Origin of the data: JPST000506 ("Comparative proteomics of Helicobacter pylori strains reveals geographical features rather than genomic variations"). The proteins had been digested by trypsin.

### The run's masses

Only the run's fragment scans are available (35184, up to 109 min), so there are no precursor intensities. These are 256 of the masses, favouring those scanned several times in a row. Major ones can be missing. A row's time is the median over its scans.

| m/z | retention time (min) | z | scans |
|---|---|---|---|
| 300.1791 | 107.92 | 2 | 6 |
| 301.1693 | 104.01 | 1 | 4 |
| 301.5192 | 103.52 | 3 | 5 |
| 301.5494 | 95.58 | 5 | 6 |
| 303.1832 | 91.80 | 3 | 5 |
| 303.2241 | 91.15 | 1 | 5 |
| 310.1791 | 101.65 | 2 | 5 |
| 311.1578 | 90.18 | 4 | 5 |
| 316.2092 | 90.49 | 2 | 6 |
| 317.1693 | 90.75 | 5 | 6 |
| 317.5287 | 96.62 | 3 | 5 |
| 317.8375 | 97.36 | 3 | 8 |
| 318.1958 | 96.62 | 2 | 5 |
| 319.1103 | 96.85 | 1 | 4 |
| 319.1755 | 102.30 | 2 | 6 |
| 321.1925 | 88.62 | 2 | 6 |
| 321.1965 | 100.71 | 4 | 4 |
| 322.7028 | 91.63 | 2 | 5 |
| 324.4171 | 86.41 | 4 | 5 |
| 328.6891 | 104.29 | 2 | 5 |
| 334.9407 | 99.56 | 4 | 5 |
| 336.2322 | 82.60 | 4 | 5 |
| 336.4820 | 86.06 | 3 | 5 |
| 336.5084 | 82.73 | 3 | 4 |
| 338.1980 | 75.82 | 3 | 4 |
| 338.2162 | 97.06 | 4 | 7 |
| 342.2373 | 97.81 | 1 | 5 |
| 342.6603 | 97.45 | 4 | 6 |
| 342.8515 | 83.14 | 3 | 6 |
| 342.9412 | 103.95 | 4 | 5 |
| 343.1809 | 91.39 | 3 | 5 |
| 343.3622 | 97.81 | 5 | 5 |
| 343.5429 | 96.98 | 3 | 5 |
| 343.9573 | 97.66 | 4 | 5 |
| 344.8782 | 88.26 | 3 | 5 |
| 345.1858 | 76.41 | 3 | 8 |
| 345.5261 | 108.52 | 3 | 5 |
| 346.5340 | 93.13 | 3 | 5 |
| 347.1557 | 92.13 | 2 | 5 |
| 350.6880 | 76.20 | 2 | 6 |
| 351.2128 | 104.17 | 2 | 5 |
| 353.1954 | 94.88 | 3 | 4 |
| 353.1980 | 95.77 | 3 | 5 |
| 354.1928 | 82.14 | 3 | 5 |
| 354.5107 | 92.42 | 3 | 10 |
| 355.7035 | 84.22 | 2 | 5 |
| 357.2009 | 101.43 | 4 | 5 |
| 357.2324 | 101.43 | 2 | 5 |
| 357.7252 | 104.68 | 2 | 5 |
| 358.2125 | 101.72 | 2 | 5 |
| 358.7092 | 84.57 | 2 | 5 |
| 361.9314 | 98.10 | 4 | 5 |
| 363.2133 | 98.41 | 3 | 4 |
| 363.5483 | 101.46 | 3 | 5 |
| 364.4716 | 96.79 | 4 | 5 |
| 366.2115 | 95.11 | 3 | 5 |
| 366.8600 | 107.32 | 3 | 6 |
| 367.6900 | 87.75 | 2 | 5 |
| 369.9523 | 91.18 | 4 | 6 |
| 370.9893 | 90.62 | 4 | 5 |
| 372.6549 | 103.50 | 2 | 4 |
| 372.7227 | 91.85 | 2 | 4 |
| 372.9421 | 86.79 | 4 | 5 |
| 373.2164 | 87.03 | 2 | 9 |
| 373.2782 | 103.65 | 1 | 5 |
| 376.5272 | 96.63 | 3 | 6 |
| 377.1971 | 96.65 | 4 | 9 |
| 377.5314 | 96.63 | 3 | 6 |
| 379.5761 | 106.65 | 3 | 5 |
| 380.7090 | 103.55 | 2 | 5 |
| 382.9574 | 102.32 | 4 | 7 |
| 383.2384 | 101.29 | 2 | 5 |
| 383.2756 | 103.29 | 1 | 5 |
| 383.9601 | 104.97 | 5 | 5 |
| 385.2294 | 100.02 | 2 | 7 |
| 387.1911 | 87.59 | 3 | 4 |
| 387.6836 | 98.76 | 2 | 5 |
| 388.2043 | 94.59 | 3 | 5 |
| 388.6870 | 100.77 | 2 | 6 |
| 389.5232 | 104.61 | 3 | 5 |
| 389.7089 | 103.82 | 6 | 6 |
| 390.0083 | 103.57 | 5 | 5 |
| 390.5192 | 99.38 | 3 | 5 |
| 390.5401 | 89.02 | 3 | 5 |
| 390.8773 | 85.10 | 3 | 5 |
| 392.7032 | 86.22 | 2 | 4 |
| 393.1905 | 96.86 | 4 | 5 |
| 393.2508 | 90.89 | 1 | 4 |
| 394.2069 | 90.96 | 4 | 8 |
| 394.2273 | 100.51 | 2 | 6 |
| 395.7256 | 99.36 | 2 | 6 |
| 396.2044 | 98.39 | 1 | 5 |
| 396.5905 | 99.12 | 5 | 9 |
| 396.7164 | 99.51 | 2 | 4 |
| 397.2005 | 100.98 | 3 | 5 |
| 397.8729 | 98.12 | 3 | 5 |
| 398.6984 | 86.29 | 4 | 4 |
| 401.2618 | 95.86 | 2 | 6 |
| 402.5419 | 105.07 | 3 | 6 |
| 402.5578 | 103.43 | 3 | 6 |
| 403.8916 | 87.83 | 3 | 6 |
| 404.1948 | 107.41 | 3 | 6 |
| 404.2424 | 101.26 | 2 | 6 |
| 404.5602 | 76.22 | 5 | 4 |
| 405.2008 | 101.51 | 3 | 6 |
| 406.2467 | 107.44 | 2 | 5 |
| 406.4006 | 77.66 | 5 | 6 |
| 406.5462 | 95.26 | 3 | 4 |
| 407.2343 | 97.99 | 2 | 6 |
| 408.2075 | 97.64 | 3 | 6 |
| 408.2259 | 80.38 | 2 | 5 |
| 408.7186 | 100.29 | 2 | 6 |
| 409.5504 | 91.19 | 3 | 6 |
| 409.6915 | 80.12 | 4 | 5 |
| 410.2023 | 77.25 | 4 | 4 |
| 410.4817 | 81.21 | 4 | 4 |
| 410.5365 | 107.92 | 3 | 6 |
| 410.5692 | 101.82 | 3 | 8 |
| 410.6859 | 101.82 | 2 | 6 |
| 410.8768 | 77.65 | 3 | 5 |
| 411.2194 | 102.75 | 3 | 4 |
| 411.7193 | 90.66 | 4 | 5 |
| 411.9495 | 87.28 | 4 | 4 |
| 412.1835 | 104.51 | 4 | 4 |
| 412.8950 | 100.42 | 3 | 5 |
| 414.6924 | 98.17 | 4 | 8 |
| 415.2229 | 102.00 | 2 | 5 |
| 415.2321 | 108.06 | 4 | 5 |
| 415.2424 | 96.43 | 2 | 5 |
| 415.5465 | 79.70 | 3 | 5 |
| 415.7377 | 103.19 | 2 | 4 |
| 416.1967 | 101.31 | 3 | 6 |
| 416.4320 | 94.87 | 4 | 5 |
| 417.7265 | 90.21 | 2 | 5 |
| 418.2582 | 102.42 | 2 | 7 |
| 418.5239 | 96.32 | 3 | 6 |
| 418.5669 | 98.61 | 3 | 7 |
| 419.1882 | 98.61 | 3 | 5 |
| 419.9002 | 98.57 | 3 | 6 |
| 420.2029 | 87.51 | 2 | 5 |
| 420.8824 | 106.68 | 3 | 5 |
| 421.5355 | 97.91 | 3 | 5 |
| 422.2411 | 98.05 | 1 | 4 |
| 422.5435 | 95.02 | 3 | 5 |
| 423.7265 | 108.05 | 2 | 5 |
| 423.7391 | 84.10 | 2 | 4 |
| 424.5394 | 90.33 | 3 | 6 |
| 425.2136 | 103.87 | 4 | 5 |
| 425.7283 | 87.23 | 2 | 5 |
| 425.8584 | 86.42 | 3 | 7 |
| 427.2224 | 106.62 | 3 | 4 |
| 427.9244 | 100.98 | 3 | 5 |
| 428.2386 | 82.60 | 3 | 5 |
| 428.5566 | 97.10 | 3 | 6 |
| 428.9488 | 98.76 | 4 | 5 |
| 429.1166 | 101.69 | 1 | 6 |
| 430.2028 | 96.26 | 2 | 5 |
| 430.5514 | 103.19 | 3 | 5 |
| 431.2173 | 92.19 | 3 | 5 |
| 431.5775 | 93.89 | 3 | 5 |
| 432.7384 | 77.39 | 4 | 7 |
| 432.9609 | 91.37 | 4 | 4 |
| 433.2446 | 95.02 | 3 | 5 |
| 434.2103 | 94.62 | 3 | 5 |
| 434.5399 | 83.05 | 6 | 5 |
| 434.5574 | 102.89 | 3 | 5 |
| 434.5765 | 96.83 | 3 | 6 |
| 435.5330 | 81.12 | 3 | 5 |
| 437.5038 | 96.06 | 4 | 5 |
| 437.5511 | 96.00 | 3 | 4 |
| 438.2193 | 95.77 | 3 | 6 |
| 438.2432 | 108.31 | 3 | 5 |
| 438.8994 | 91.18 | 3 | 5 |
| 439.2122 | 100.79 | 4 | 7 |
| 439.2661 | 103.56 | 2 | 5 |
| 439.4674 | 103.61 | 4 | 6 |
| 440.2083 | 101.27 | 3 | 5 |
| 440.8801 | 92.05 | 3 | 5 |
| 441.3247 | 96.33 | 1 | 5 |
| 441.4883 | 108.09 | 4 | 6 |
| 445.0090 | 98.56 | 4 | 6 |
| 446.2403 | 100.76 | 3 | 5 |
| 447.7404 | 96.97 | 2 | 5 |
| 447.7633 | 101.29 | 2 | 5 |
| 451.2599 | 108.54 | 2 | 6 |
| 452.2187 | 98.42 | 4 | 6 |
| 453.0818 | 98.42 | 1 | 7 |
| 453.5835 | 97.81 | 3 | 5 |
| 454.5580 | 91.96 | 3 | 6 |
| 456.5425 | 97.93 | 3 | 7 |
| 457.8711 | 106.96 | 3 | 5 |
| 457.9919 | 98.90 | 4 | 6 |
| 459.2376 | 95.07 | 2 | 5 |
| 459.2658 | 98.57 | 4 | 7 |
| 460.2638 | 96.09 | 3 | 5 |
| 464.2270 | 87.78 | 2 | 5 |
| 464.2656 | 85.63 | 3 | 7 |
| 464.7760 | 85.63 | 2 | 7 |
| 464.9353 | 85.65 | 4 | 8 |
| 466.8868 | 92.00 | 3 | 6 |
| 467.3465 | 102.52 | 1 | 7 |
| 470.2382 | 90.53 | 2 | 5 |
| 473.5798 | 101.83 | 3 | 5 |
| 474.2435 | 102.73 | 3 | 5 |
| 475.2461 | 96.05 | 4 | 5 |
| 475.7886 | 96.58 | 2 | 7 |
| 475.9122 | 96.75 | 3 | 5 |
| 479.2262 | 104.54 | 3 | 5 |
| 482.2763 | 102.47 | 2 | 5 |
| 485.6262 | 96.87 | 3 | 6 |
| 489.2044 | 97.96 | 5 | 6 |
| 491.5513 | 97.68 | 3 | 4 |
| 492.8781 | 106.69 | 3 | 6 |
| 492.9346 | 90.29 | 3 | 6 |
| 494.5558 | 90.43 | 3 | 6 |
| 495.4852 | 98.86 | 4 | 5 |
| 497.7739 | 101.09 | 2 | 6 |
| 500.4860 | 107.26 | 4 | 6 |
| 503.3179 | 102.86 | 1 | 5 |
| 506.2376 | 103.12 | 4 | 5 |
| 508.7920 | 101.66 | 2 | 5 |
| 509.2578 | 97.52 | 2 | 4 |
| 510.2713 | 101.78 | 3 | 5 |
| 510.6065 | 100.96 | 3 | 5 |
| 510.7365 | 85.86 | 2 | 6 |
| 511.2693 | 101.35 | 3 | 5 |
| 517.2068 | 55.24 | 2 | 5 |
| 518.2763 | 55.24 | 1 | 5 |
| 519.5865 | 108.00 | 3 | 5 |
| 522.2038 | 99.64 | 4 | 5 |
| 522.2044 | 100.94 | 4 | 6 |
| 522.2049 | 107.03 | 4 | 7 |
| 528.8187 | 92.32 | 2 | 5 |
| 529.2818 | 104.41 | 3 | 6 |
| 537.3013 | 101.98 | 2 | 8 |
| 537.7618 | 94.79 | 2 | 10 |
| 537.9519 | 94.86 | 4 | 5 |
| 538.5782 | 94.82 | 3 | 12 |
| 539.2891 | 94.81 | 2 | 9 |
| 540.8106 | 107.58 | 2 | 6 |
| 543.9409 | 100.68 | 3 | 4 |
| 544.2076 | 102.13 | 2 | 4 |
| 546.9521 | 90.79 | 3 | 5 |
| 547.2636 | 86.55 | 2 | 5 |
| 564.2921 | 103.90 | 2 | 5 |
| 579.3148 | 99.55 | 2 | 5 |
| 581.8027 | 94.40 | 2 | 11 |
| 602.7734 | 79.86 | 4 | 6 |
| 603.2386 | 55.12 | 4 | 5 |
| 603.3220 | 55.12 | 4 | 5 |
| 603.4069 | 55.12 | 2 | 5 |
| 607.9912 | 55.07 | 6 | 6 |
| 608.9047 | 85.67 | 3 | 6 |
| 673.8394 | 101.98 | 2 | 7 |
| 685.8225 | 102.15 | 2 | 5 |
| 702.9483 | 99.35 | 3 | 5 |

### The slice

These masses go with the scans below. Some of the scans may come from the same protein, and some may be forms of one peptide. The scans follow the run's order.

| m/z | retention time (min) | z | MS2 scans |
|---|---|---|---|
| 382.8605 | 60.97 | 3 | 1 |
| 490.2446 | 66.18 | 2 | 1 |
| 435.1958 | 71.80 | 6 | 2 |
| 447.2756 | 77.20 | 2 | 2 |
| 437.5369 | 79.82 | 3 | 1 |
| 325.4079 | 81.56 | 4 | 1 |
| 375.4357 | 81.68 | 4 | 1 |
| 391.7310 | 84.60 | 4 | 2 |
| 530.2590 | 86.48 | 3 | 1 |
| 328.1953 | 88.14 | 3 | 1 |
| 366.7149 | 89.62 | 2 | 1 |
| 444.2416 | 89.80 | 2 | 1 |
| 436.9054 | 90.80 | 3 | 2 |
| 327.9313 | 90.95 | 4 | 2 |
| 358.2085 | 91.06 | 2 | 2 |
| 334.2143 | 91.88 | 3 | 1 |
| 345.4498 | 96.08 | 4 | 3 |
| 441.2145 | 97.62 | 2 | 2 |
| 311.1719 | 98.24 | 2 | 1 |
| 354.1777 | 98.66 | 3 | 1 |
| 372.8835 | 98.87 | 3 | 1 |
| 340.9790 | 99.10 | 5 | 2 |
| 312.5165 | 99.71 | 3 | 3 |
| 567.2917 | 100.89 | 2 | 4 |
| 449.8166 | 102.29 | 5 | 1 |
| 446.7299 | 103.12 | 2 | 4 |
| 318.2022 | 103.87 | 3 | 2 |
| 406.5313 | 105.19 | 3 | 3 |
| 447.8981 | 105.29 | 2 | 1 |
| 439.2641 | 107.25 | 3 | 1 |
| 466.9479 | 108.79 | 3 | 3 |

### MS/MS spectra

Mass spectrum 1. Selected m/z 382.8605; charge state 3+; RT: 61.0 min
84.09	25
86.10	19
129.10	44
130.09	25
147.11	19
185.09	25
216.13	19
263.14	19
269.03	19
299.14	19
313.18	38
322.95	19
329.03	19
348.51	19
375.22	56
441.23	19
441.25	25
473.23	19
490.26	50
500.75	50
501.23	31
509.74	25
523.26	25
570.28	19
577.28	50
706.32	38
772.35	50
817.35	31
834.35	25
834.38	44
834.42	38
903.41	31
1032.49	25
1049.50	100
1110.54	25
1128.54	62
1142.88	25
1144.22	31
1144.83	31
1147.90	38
Peak identities: 147.11 y1, 375.22 y3, 490.26 y4, 577.28 y5, 706.32 y6, 834.38 y7, 1049.50 y9, 185.09 b2, 313.18 b3, 441.25 b4, 570.28 b5, 772.35 b7, 500.75 b9^2, 129.10 y1-H2O, 130.09 y1-NH3, 473.23 y4-NH3, 817.35 y7-NH3, 1032.49 y9-NH3, 86.10 immonium L/I
Call: PSKQESDLDK
Assignment confidence: very high, 99%

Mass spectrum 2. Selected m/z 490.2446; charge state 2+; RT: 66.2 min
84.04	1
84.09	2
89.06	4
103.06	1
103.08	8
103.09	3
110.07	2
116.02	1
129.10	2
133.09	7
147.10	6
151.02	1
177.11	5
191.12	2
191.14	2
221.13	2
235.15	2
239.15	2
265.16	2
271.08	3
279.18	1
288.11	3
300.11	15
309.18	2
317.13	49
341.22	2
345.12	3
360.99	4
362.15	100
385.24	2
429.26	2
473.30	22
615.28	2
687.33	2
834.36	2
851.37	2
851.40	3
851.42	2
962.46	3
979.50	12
Peak identities: 851.40 y7, 615.28 b5, 129.10 y1-H2O, 834.36 y7-NH3, 239.15 b2-H2O, 84.04 immonium E-H2O
Call: KQENDAFK
Assignment confidence: high, 90%

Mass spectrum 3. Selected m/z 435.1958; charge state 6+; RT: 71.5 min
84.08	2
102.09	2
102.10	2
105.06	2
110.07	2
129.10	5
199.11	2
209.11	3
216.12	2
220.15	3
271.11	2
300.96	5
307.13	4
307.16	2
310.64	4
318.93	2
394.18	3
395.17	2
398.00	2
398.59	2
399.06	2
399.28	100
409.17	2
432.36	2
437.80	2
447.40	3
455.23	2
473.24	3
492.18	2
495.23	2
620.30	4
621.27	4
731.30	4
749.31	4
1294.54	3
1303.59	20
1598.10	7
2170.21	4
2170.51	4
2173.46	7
Peak identities: 307.13 y2, 394.18 y3, 310.64 y5^2, 749.31 y6, 129.10 y1-H2O, 731.30 y6-H2O, 432.36 p-NH3^6, 1303.59 p^2, 84.08 immonium K-NH3
Call: MKDEHNQEHDHLSQKEPESC[Carbamidomethyl]K
Assignment confidence: low, 60%
Other possibilities: something unlisted (low, 40%)

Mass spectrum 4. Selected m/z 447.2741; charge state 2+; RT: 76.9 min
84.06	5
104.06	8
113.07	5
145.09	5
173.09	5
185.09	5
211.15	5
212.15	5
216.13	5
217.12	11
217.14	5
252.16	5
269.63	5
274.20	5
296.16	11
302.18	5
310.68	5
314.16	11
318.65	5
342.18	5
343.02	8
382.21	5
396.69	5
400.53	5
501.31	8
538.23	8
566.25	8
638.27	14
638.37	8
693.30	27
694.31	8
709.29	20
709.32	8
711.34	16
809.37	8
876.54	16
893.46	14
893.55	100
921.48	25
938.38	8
Peak identities: 274.20 y2, 501.31 y4, 638.37 y5, 310.68 b5^2, 302.18 b5-NH3^2, 893.55 p
Call: RVHINVR
Assignment confidence: high, 90%

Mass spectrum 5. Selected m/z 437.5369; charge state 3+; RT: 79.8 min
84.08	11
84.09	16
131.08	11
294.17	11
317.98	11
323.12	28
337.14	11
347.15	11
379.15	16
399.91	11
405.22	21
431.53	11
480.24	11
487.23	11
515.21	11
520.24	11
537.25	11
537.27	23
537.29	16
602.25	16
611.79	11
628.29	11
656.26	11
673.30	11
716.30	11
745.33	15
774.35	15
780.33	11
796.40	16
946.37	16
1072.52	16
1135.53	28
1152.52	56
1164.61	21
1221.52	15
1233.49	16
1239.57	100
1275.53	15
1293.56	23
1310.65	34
Peak identities: 294.17 y2, 537.27 y4, 1152.52 y9, 1239.57 y10, 673.30 b6, 337.14 b6^2, 774.35 b7, 405.22 y3-H2O, 520.24 y4-NH3, 1135.53 y9-NH3, 1221.52 y10-H2O, 611.79 y10-NH3^2, 656.26 b6-NH3, 379.15 b7-NH3^2, 131.08 a2, 431.53 p-H2O^3, 487.23 int(SERN), 84.08 immonium K-NH3
Call: ASERNDTNEFK
Assignment confidence: very high, 99%

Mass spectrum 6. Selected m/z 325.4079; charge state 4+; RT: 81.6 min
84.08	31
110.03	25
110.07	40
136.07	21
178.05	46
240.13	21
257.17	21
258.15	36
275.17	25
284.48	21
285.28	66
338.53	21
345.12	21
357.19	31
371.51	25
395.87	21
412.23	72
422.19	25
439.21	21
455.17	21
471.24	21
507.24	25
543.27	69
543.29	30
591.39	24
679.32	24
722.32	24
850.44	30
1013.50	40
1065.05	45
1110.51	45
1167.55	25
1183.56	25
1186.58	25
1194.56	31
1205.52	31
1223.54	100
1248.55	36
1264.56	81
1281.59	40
Peak identities: 275.17 y2, 412.23 y3, 543.27 y4, 357.19 y6^2, 850.44 y7, 1013.50 y8, 507.24 y8^2, 258.15 y2-NH3, 1110.51 y9-NH3, 1167.55 y10-NH3, 439.21 int(HGIM), 471.24 int(YHGI), 110.07 immonium H, 136.07 immonium Y
Call: NGNYHGIMHQK
Assignment confidence: very high, 99%

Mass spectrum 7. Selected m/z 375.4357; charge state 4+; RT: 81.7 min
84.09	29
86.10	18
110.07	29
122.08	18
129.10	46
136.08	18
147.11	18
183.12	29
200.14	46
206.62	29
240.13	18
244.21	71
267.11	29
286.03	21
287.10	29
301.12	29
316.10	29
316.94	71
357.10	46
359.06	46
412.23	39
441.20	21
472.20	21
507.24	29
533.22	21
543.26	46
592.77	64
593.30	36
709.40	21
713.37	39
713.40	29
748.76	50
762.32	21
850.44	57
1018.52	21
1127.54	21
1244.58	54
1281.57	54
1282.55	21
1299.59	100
Relative to scan 6, this peptide measures about 200.11 Da heavier. Recurring here: scan 6's y3, y4, y7 and y8^2.
Peak identities: 147.11 y1, 412.23 y3, 206.62 y3^2, 543.26 y4, 713.37 y6, 850.44 y7, 507.24 y8^2, 1127.54 y9, 592.77 y10^2, 1299.59 y11, 200.14 b2, 129.10 y1-H2O, 1282.55 y11-NH3, 183.12 b2-NH3, 287.10 int(N[Deamidated]GN), 472.20 int(GNYH), 110.07 immonium H
Call: AKN[Deamidated]GNYHGIMHQK
Assignment confidence: moderate, 80%
Other possibilities: AKNGN[Deamidated]YHGIMHQK (very low, 10%)
Positional isomers that this scan does not fully resolve.

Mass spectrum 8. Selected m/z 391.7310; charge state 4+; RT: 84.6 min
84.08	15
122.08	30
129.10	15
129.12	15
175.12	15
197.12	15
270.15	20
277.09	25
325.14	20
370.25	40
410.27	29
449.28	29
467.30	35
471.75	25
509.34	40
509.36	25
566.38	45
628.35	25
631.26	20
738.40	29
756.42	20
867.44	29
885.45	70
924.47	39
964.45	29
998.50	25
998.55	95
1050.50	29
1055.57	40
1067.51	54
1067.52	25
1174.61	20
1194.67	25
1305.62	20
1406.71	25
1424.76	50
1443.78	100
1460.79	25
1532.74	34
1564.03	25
Peak identities: none
Call: unknown

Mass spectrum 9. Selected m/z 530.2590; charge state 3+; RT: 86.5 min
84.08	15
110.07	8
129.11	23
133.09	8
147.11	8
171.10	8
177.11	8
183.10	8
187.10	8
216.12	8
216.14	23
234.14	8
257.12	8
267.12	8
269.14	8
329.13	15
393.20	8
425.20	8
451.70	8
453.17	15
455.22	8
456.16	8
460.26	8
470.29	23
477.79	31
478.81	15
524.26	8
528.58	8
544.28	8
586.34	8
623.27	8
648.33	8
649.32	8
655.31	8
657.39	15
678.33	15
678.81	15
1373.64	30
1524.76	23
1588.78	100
Peak identities: 234.14 y2, 648.33 y6, 393.20 y7^2, 1373.64 y12, 216.14 b2, 544.28 b5, 678.33 b12^2, 129.11 y1-H2O, 678.81 y12-NH3^2, 455.22 b4-H2O, 524.26 p-H2O^3, 1588.78 p, 453.17 int(HADE), 84.08 immonium K-NH3
Call: SKQEALM[Oxidation]HADEVSK
Assignment confidence: high, 90%

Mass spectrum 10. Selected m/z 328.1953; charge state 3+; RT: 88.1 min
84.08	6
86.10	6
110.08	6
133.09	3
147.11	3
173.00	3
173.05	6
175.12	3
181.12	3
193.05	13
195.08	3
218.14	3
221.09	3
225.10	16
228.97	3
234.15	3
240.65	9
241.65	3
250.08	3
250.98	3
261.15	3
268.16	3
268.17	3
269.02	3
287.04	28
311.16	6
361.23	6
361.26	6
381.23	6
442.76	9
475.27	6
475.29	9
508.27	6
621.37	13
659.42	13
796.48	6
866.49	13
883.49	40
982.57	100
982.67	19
Peak identities: 147.11 y1, 361.23 y3, 181.12 y3^2, 475.29 y4, 659.42 y6, 796.48 y7, 883.49 y8, 508.27 b5, 866.49 y8-NH3, 982.57 p, 84.08 immonium K-NH3
Call: VSHAINTLK
Assignment confidence: very high, 99%

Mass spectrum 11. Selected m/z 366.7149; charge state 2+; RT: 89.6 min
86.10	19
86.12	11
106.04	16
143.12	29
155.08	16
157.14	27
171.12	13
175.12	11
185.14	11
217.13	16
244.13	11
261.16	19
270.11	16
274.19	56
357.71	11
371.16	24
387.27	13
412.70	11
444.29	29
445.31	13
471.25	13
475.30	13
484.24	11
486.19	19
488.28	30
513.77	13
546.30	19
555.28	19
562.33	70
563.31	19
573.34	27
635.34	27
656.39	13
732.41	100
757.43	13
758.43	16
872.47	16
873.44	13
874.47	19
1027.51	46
Peak identities: 261.16 y2, 475.30 y4, 562.33 y5, 171.12 b2, 244.13 y2-NH3, 143.12 a2, 357.71 p-H2O^2, 86.10 immonium L/I
Call: GISTLNK
Assignment confidence: very high, 99%

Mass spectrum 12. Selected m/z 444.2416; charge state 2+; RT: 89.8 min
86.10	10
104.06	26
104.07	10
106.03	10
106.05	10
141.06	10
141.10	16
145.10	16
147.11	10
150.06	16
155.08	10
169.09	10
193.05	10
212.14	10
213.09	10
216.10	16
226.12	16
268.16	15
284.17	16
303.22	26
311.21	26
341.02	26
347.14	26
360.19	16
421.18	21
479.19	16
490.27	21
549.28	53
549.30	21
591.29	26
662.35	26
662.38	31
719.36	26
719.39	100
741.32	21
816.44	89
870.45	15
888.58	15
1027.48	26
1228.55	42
Peak identities: 303.22 y2, 549.28 y4, 662.38 y5, 719.39 y6, 360.19 y6^2, 816.44 y7, 169.09 b2, 226.12 b3, 141.10 a2, 268.16 int(PGI)
Call: APGIMDRK
Assignment confidence: very high, 99%

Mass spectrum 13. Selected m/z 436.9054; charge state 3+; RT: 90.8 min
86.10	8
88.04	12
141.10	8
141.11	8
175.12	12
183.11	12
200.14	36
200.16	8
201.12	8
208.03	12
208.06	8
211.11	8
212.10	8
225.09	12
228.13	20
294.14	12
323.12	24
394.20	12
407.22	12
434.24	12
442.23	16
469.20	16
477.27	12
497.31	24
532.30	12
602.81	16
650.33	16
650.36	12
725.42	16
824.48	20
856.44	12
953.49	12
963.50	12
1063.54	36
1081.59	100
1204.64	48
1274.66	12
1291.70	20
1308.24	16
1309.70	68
Peak identities: 175.12 y1, 497.31 y4, 725.42 y6, 824.48 y7, 953.49 y8, 477.27 y8^2, 1081.59 y9, 228.13 b2, 1063.54 y9-H2O, 532.30 y9-H2O^2, 211.11 b2-NH3, 200.14 a2, 86.10 immonium L/I
Call: NIQEVEVGHKR
Assignment confidence: very high, 99%

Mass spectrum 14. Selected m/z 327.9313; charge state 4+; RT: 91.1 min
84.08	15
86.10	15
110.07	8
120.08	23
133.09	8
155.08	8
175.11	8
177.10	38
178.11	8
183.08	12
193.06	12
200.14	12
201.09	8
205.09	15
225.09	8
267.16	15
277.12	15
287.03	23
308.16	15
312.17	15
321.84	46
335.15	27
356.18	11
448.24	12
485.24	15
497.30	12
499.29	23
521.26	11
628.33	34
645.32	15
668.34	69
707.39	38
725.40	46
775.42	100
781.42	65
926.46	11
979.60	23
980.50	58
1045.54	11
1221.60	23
Peak identities: 175.11 y1, 497.30 y4, 725.40 y6, 356.18 b3, 485.24 b4, 707.39 y6-H2O, 200.14 a2, 110.07 immonium H
Call: NIQEVEVGHKR
Assignment confidence: very high, 99%

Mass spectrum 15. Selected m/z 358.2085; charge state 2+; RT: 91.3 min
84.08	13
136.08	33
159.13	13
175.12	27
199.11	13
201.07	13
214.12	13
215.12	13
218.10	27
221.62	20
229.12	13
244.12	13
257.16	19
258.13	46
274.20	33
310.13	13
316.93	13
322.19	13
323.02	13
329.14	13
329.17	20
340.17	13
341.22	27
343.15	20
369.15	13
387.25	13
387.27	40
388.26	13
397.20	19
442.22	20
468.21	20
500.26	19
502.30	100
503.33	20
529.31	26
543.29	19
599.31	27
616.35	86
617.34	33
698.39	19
Peak identities: 175.12 y1, 274.20 y2, 387.27 y3, 329.14 b4, 442.22 b5, 257.16 y2-NH3
Call: DGGVLVR
Assignment confidence: very high, 98%

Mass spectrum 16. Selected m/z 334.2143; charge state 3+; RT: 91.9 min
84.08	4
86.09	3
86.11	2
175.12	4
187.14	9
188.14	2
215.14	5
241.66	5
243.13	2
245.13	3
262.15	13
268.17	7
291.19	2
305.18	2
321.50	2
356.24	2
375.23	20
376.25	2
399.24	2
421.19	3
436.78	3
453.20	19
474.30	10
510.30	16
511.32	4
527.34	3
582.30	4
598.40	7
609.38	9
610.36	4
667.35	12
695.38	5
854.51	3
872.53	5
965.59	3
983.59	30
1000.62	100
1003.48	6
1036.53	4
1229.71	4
Peak identities: 175.12 y1, 262.15 y2, 375.23 y3, 474.30 y4, 872.53 y7, 436.78 y7^2, 527.34 b4, 245.13 y2-NH3, 854.51 y7-H2O, 268.17 b2-NH3, 510.30 b4-NH3, 609.38 b5-NH3, 305.18 b5-NH3^2, 1000.62 p, 84.08 immonium K-NH3, 86.09 immonium L/I
Call: KRIEVLSR
Assignment confidence: very high, 99%

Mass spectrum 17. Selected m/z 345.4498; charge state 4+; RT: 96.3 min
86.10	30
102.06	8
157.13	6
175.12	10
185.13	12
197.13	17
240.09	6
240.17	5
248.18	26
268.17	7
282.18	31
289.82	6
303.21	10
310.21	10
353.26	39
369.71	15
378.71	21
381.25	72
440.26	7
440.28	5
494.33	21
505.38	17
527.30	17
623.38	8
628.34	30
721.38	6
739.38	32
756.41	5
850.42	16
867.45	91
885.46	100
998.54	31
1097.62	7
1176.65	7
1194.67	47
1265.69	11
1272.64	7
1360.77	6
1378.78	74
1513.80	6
Peak identities: 175.12 y1, 303.21 y2, 440.28 y3, 527.30 y4, 628.34 y5, 756.41 y6, 378.71 y6^2, 885.46 y7, 998.54 y8, 1097.62 y9, 1194.67 y10, 1265.69 y11, 185.13 b2, 282.18 b3, 381.25 b4, 494.33 b5, 623.38 b6, 739.38 y6-NH3, 369.71 y6-H2O^2, 867.45 y7-H2O, 1176.65 y10-H2O, 157.13 a2, 353.26 a4, 1378.78 p, 197.13 int(PV), 268.17 int(APV), 310.21 int(PVI), 86.10 immonium L/I, 102.06 immonium E
Call: IAPVIEQTSHKR
Assignment confidence: very high, 99%

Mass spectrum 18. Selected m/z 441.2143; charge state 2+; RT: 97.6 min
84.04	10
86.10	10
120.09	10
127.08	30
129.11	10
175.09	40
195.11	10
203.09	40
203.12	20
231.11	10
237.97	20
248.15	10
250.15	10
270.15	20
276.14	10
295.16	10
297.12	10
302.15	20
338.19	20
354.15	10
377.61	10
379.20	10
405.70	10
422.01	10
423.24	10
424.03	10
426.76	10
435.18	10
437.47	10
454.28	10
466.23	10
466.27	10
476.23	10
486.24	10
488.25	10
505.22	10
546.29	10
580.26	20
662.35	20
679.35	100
Peak identities: 248.15 y2, 379.20 y3, 466.23 y4, 580.26 y5, 679.35 y6, 405.70 y7^2, 203.09 b2, 302.15 b3, 175.09 a2, 203.12 int(MV-CO), 231.11 int(MV)
Call: AMVNSMTK
Assignment confidence: very high, 99%

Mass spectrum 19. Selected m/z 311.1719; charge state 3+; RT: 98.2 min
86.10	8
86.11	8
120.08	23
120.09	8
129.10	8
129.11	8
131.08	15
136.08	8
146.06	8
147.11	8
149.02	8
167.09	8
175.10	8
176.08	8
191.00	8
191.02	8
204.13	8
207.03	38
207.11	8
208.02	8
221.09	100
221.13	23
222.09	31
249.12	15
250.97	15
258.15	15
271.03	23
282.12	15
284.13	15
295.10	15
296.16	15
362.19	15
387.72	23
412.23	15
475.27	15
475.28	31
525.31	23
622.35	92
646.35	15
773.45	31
Peak identities: 147.11 y1, 412.23 y3, 525.31 y4, 773.45 y6, 131.08 a2, 86.10 immonium L/I
Call: GTTFLAH[Carbamidomethyl]K
Assignment confidence: very low, 35%
Other possibilities: something unlisted (moderate, 65%)

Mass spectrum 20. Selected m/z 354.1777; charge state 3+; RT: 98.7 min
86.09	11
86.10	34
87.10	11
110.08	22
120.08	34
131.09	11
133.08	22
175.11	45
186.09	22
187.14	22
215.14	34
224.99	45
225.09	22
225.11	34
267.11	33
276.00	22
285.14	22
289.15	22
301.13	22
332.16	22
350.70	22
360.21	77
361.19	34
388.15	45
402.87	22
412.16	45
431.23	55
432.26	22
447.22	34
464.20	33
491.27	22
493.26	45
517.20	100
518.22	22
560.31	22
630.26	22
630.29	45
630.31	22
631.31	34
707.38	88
Peak identities: 175.11 y1, 289.15 y2, 360.21 y3, 431.23 y4, 225.11 b2, 388.15 b3, 517.20 b4, 630.29 b5
Call: SHYELAANR
Assignment confidence: very high, 99%

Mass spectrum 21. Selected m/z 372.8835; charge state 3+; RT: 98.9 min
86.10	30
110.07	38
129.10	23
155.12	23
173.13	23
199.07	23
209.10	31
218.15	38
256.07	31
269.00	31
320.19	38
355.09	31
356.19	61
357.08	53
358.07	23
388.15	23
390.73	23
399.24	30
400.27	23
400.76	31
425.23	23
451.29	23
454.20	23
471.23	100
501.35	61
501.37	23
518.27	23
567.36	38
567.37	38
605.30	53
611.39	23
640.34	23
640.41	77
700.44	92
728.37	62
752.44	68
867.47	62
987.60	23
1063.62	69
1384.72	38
Peak identities: 501.35 y4, 700.44 y6, 400.27 y7^2, 987.60 y9, 129.10 y1-H2O, 199.07 b2-H2O
Call: ESTVAQVVRK
Assignment confidence: high, 90%

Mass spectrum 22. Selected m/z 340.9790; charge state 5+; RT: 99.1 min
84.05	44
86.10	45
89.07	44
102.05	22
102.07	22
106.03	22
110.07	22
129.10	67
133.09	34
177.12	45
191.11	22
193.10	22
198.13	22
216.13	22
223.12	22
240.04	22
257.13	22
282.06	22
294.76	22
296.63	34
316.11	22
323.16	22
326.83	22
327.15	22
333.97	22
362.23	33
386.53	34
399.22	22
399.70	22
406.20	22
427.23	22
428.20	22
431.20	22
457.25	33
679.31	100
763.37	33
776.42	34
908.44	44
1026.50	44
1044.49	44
Peak identities: 362.23 y3, 776.42 y7, 457.25 y8^2, 1044.49 y9, 386.53 y10^3, 679.31 y12^2, 216.13 b2, 129.10 y1-H2O, 1026.50 y9-H2O, 198.13 b2-H2O, 327.15 b3-NH3, 908.44 b8-NH3, 316.11 int(ADE), 102.05 immonium E, 110.07 immonium H
Call: SKQEALMHADEVSKK
Assignment confidence: high, 90%

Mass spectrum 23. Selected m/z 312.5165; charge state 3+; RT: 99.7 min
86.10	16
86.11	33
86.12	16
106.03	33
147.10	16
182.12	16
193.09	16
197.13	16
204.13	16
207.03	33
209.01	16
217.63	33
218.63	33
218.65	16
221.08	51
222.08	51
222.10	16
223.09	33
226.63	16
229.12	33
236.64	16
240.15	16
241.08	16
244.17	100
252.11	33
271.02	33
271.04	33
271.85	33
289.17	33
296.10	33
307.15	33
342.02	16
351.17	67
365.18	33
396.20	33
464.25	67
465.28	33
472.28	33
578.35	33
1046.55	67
Peak identities: 244.17 y2, 472.28 y4, 236.64 y4^2, 252.11 b2, 351.17 b3, 464.25 b4, 289.17 b5^2, 86.10 immonium L/I
Call: NHVILDPK
Assignment confidence: very high, 98%

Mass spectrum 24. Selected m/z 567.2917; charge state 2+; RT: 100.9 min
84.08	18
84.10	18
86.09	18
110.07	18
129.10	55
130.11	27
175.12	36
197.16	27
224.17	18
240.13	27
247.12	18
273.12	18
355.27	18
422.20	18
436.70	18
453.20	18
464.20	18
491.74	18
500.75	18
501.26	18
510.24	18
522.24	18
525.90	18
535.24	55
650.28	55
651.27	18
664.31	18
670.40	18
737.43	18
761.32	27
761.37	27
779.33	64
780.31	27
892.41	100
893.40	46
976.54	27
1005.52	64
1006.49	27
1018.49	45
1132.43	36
Peak identities: 175.12 y1, 464.20 y4, 535.24 y5, 650.28 y6, 779.33 y7, 892.41 y8, 1005.52 y9, 355.27 b3, 670.40 b6, 273.12 y2-NH3, 761.32 y7-H2O, 224.17 b2-H2O, 84.08 immonium K-NH3, 86.09 immonium L/I
Call: KLLEDASSDR
Assignment confidence: very high, 99%

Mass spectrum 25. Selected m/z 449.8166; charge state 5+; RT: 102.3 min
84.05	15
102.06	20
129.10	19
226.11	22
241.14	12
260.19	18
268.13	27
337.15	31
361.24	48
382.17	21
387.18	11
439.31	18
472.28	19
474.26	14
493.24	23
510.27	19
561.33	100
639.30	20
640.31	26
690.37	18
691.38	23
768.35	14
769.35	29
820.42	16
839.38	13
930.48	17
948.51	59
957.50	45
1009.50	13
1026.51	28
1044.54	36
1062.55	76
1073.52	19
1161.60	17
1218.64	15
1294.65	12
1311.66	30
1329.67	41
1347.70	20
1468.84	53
Peak identities: 260.19 y2, 691.38 y6, 820.42 y7, 948.51 y8, 129.10 y1-H2O, 930.48 y8-H2O, 639.30 b12-H2O^2, 768.35 b14-NH3^2, 84.05 immonium E-H2O, 102.06 immonium E
Call: TM[Oxidation]QEVASAMKSN[Deamidated]KETNESLK at M+2
Assignment confidence: low, 40%
Other possibilities: TM[Oxidation]Q[Deamidated]EVASAMKSNKETNESLK at M+2 (very low, 5%); TMQEVASAM[Oxidation]KSNKETNESLK at M+3 (very low, 5%); something unlisted (low, 50%)

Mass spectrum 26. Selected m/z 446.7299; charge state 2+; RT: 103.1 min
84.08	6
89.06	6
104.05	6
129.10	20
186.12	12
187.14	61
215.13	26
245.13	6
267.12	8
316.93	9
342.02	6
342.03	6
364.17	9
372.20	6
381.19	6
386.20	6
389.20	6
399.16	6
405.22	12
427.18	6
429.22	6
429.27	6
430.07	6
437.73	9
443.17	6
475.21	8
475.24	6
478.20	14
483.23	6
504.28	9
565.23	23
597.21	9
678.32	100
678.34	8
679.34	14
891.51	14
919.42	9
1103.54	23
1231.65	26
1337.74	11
Peak identities: 364.17 y3, 478.20 y4, 565.23 y5, 678.32 y6, 215.13 b2, 129.10 y1-H2O, 187.14 a2, 437.73 p-H2O^2, 84.08 immonium K-NH3, 679.34 y6 iso1
Call: TLLSNGC[Carbamidomethyl]K
Assignment confidence: very high, 99%

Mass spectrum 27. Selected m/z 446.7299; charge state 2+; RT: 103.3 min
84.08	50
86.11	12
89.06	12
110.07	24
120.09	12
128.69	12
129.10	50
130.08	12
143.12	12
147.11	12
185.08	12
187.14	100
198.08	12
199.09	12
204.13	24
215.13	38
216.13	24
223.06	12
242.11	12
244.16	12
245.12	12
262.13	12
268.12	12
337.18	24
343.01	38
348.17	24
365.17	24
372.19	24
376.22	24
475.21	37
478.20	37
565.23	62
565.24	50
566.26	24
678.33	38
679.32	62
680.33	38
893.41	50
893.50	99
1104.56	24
The same precursor as scan 26 and at about the same time. The peaks in common include that scan's b2, y4, y5 and y6.
Peak identities: 147.11 y1, 478.20 y4, 565.24 y5, 678.33 y6, 215.13 b2, 129.10 y1-H2O, 187.14 a2, 372.19 int(LSNG)
Call: TLLSNGC[Carbamidomethyl]K
Assignment confidence: very high, 99%

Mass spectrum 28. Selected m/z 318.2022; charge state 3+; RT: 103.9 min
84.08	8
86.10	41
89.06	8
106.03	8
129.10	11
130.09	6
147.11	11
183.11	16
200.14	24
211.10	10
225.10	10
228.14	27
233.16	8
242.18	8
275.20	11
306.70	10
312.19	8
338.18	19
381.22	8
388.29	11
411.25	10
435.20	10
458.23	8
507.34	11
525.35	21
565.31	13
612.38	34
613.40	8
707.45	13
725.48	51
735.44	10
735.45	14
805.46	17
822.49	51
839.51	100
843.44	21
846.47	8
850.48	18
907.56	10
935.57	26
Peak identities: 147.11 y1, 275.20 y2, 388.29 y3, 525.35 y4, 612.38 y5, 306.70 y5^2, 725.48 y6, 839.51 y7, 228.14 b2, 565.31 b5, 129.10 y1-H2O, 130.09 y1-NH3, 507.34 y4-H2O, 707.45 y6-H2O, 822.49 y7-NH3, 411.25 y7-H2O^2, 211.10 b2-NH3, 200.14 a2, 312.19 p-H2O^3, 225.10 int(SH), 242.18 int(LK), 338.18 int(LSH), 84.08 immonium K-NH3, 86.10 immonium L/I
Call: LNLSHLKK
Assignment confidence: very high, 99%

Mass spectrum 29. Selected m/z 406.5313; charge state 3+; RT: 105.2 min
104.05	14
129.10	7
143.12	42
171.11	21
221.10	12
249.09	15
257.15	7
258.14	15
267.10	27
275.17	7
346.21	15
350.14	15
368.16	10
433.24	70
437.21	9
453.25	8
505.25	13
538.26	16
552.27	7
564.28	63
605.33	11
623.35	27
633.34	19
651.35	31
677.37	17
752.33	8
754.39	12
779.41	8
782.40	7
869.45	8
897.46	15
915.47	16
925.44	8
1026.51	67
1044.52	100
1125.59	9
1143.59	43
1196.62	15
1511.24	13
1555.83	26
Peak identities: 275.17 y2, 346.21 y3, 433.24 y4, 171.11 b2, 437.21 b4, 538.26 b5, 129.10 y1-H2O, 258.14 y2-NH3, 143.12 a2, 249.09 int(EH-H2O), 267.10 int(EH), 104.05 immonium M
Call: AVEHTPM[Oxidation]SAQK at M+3
Assignment confidence: high, 90%

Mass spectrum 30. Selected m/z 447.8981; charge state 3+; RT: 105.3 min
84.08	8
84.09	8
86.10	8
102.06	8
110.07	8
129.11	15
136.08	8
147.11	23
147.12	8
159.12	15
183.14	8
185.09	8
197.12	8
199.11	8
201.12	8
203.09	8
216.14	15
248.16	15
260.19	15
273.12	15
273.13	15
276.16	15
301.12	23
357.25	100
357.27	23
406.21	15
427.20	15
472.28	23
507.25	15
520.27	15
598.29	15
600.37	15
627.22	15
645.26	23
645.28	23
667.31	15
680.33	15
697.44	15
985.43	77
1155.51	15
Peak identities: 147.11 y1, 260.19 y2, 357.25 y3, 472.28 y4, 600.37 y5, 697.44 y6, 301.12 b2, 645.26 b5, 985.43 b8, 598.29 b10^2, 427.20 b7-NH3^2, 273.13 a2, 102.06 immonium E, 110.07 immonium H, 136.08 immonium Y
Call: HYETNPKDPLK
Assignment confidence: very high, 99%

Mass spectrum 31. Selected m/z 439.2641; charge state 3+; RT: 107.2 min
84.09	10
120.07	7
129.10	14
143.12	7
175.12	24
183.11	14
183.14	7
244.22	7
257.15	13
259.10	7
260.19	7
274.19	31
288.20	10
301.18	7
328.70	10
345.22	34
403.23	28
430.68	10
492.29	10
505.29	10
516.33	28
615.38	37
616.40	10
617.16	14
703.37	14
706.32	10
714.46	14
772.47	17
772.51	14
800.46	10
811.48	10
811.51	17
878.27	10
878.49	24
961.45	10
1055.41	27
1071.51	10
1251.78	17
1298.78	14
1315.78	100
Peak identities: 175.12 y1, 274.19 y2, 403.23 y3, 516.33 y4, 615.38 y5, 714.46 y6, 811.51 y7, 505.29 b4, 800.46 b7, 257.15 y2-NH3, 772.47 a7, 1315.78 p
Call: KM[Oxidation]TKPVVIEVR
Assignment confidence: very high, 98%

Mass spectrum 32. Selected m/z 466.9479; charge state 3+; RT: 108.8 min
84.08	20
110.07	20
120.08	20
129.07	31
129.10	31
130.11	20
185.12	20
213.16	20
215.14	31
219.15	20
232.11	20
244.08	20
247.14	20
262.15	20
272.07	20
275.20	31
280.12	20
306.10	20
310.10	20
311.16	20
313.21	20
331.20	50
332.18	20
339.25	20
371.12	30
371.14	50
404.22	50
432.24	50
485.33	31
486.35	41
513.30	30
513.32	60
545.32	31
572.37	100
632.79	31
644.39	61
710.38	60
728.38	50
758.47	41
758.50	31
Peak identities: 275.20 y2, 485.33 y4, 572.37 y5, 758.47 y7, 313.21 b3, 513.30 b5, 728.38 b7, 129.10 y1-H2O, 710.38 b7-H2O, 84.08 immonium K-NH3
Call: KAIEAQSVSPLKK
Assignment confidence: very high, 99%

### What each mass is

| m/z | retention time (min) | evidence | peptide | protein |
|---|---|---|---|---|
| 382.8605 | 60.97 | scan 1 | PSKQESDLDK | SPOR domain-containing protein (A0A7K1NY59) |
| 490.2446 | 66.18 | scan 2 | KQENDAFK | SPOR domain-containing protein (A0A7K1NY59) |
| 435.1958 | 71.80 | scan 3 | MKDEHNQEHDHLSQKEPESC[Carbamidomethyl]K (uncertain) | grpE, if the peptide is right |
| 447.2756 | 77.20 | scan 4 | RVHINVR | motB |
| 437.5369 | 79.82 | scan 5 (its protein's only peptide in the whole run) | ASERNDTNEFK | a variant or close relative of 50S ribosomal protein L22 (A0AAE7DU84) (rests on one peptide) |
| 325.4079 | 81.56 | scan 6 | NGNYHGIMHQK | phospholipase D (A0A7K1NYJ6) |
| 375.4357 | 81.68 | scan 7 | AKN[Deamidated]GNYHGIMHQK (site uncertain) | phospholipase D (A0A7K1NYJ6) |
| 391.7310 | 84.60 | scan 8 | unassigned | - |
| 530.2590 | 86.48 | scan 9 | SKQEALM[Oxidation]HADEVSK | SPOR domain-containing protein (A0A7K1NY59) |
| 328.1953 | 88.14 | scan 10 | VSHAINTLK | type I site-specific deoxyribonuclease (A0AB36S2H9) |
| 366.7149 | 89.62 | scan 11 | GISTLNK | tlpB |
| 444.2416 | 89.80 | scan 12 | APGIMDRK | atpA |
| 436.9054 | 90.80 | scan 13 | NIQEVEVGHKR | a variant or close relative of pgk |
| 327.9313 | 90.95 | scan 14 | NIQEVEVGHKR | a variant or close relative of pgk |
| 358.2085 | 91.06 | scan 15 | DGGVLVR | a variant or close relative of ribB |
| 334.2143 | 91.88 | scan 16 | KRIEVLSR | msrAB |
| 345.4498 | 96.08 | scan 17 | IAPVIEQTSHKR | Beta sliding clamp (A0A4Y4XE32) |
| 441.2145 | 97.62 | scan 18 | AMVNSMTK | ffh |
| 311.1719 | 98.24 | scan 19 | GTTFLAH[Carbamidomethyl]K (only a guess) | pgk, if the peptide is right |
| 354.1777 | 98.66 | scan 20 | SHYELAANR | motB |
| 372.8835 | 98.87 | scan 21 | ESTVAQVVRK | atpA |
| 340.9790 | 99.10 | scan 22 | SKQEALMHADEVSKK | SPOR domain-containing protein (A0A7K1NY59) |
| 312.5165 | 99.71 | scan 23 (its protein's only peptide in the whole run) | NHVILDPK | glyS (rests on one peptide) |
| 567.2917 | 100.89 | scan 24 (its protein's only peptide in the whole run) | KLLEDASSDR | atpC (rests on one peptide) |
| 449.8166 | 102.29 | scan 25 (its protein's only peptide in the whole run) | TM[Oxidation]QEVASAMKSN[Deamidated]KETNESLK at M+2 (only a guess) | flgD, if the peptide is right (rests on one peptide) |
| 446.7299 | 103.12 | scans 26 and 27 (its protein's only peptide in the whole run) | TLLSNGC[Carbamidomethyl]K | gdhA (rests on one peptide) |
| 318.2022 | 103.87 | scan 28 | LNLSHLKK | gmd |
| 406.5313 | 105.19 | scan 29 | AVEHTPM[Oxidation]SAQK at M+3 | SPOR domain-containing protein (A0A7K1NY59) |
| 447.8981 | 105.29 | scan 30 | HYETNPKDPLK | type I site-specific deoxyribonuclease (A0AB36S2H9) |
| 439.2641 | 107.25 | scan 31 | KM[Oxidation]TKPVVIEVR | a variant or close relative of SPOR domain-containing protein (A0A7K1NY59) |
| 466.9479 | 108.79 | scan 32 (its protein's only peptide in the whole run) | KAIEAQSVSPLKK | Outer membrane protein (A0AAX0RKH7) (rests on one peptide) |

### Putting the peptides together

- Scans 1, 2, 9, 22, 29 and 31: 6 peptides of SPOR domain-containing protein (F7218_00255, A0A7K1NY59) or of its close relatives.
- Scans 4 and 20: 2 peptides of Motility protein B (motB, Q9ZL29). These scans cover residues 155-161 and 176-184 of its 257 residues.
- Scans 6 and 7: 2 peptides of phospholipase D (F7218_01090, A0A7K1NYJ6). These scans cover residues 114-126 of its 180 residues.
- Scans 10 and 30: 2 peptides of type I site-specific deoxyribonuclease (BB468_01550, A0AB36S2H9). These scans cover residues 302-312 and 781-789 of its 1045 residues.
- Scans 12 and 21: 2 peptides of ATP synthase subunit alpha (atpA, P55987). These scans cover residues 134-141 and 203-212 of its 503 residues.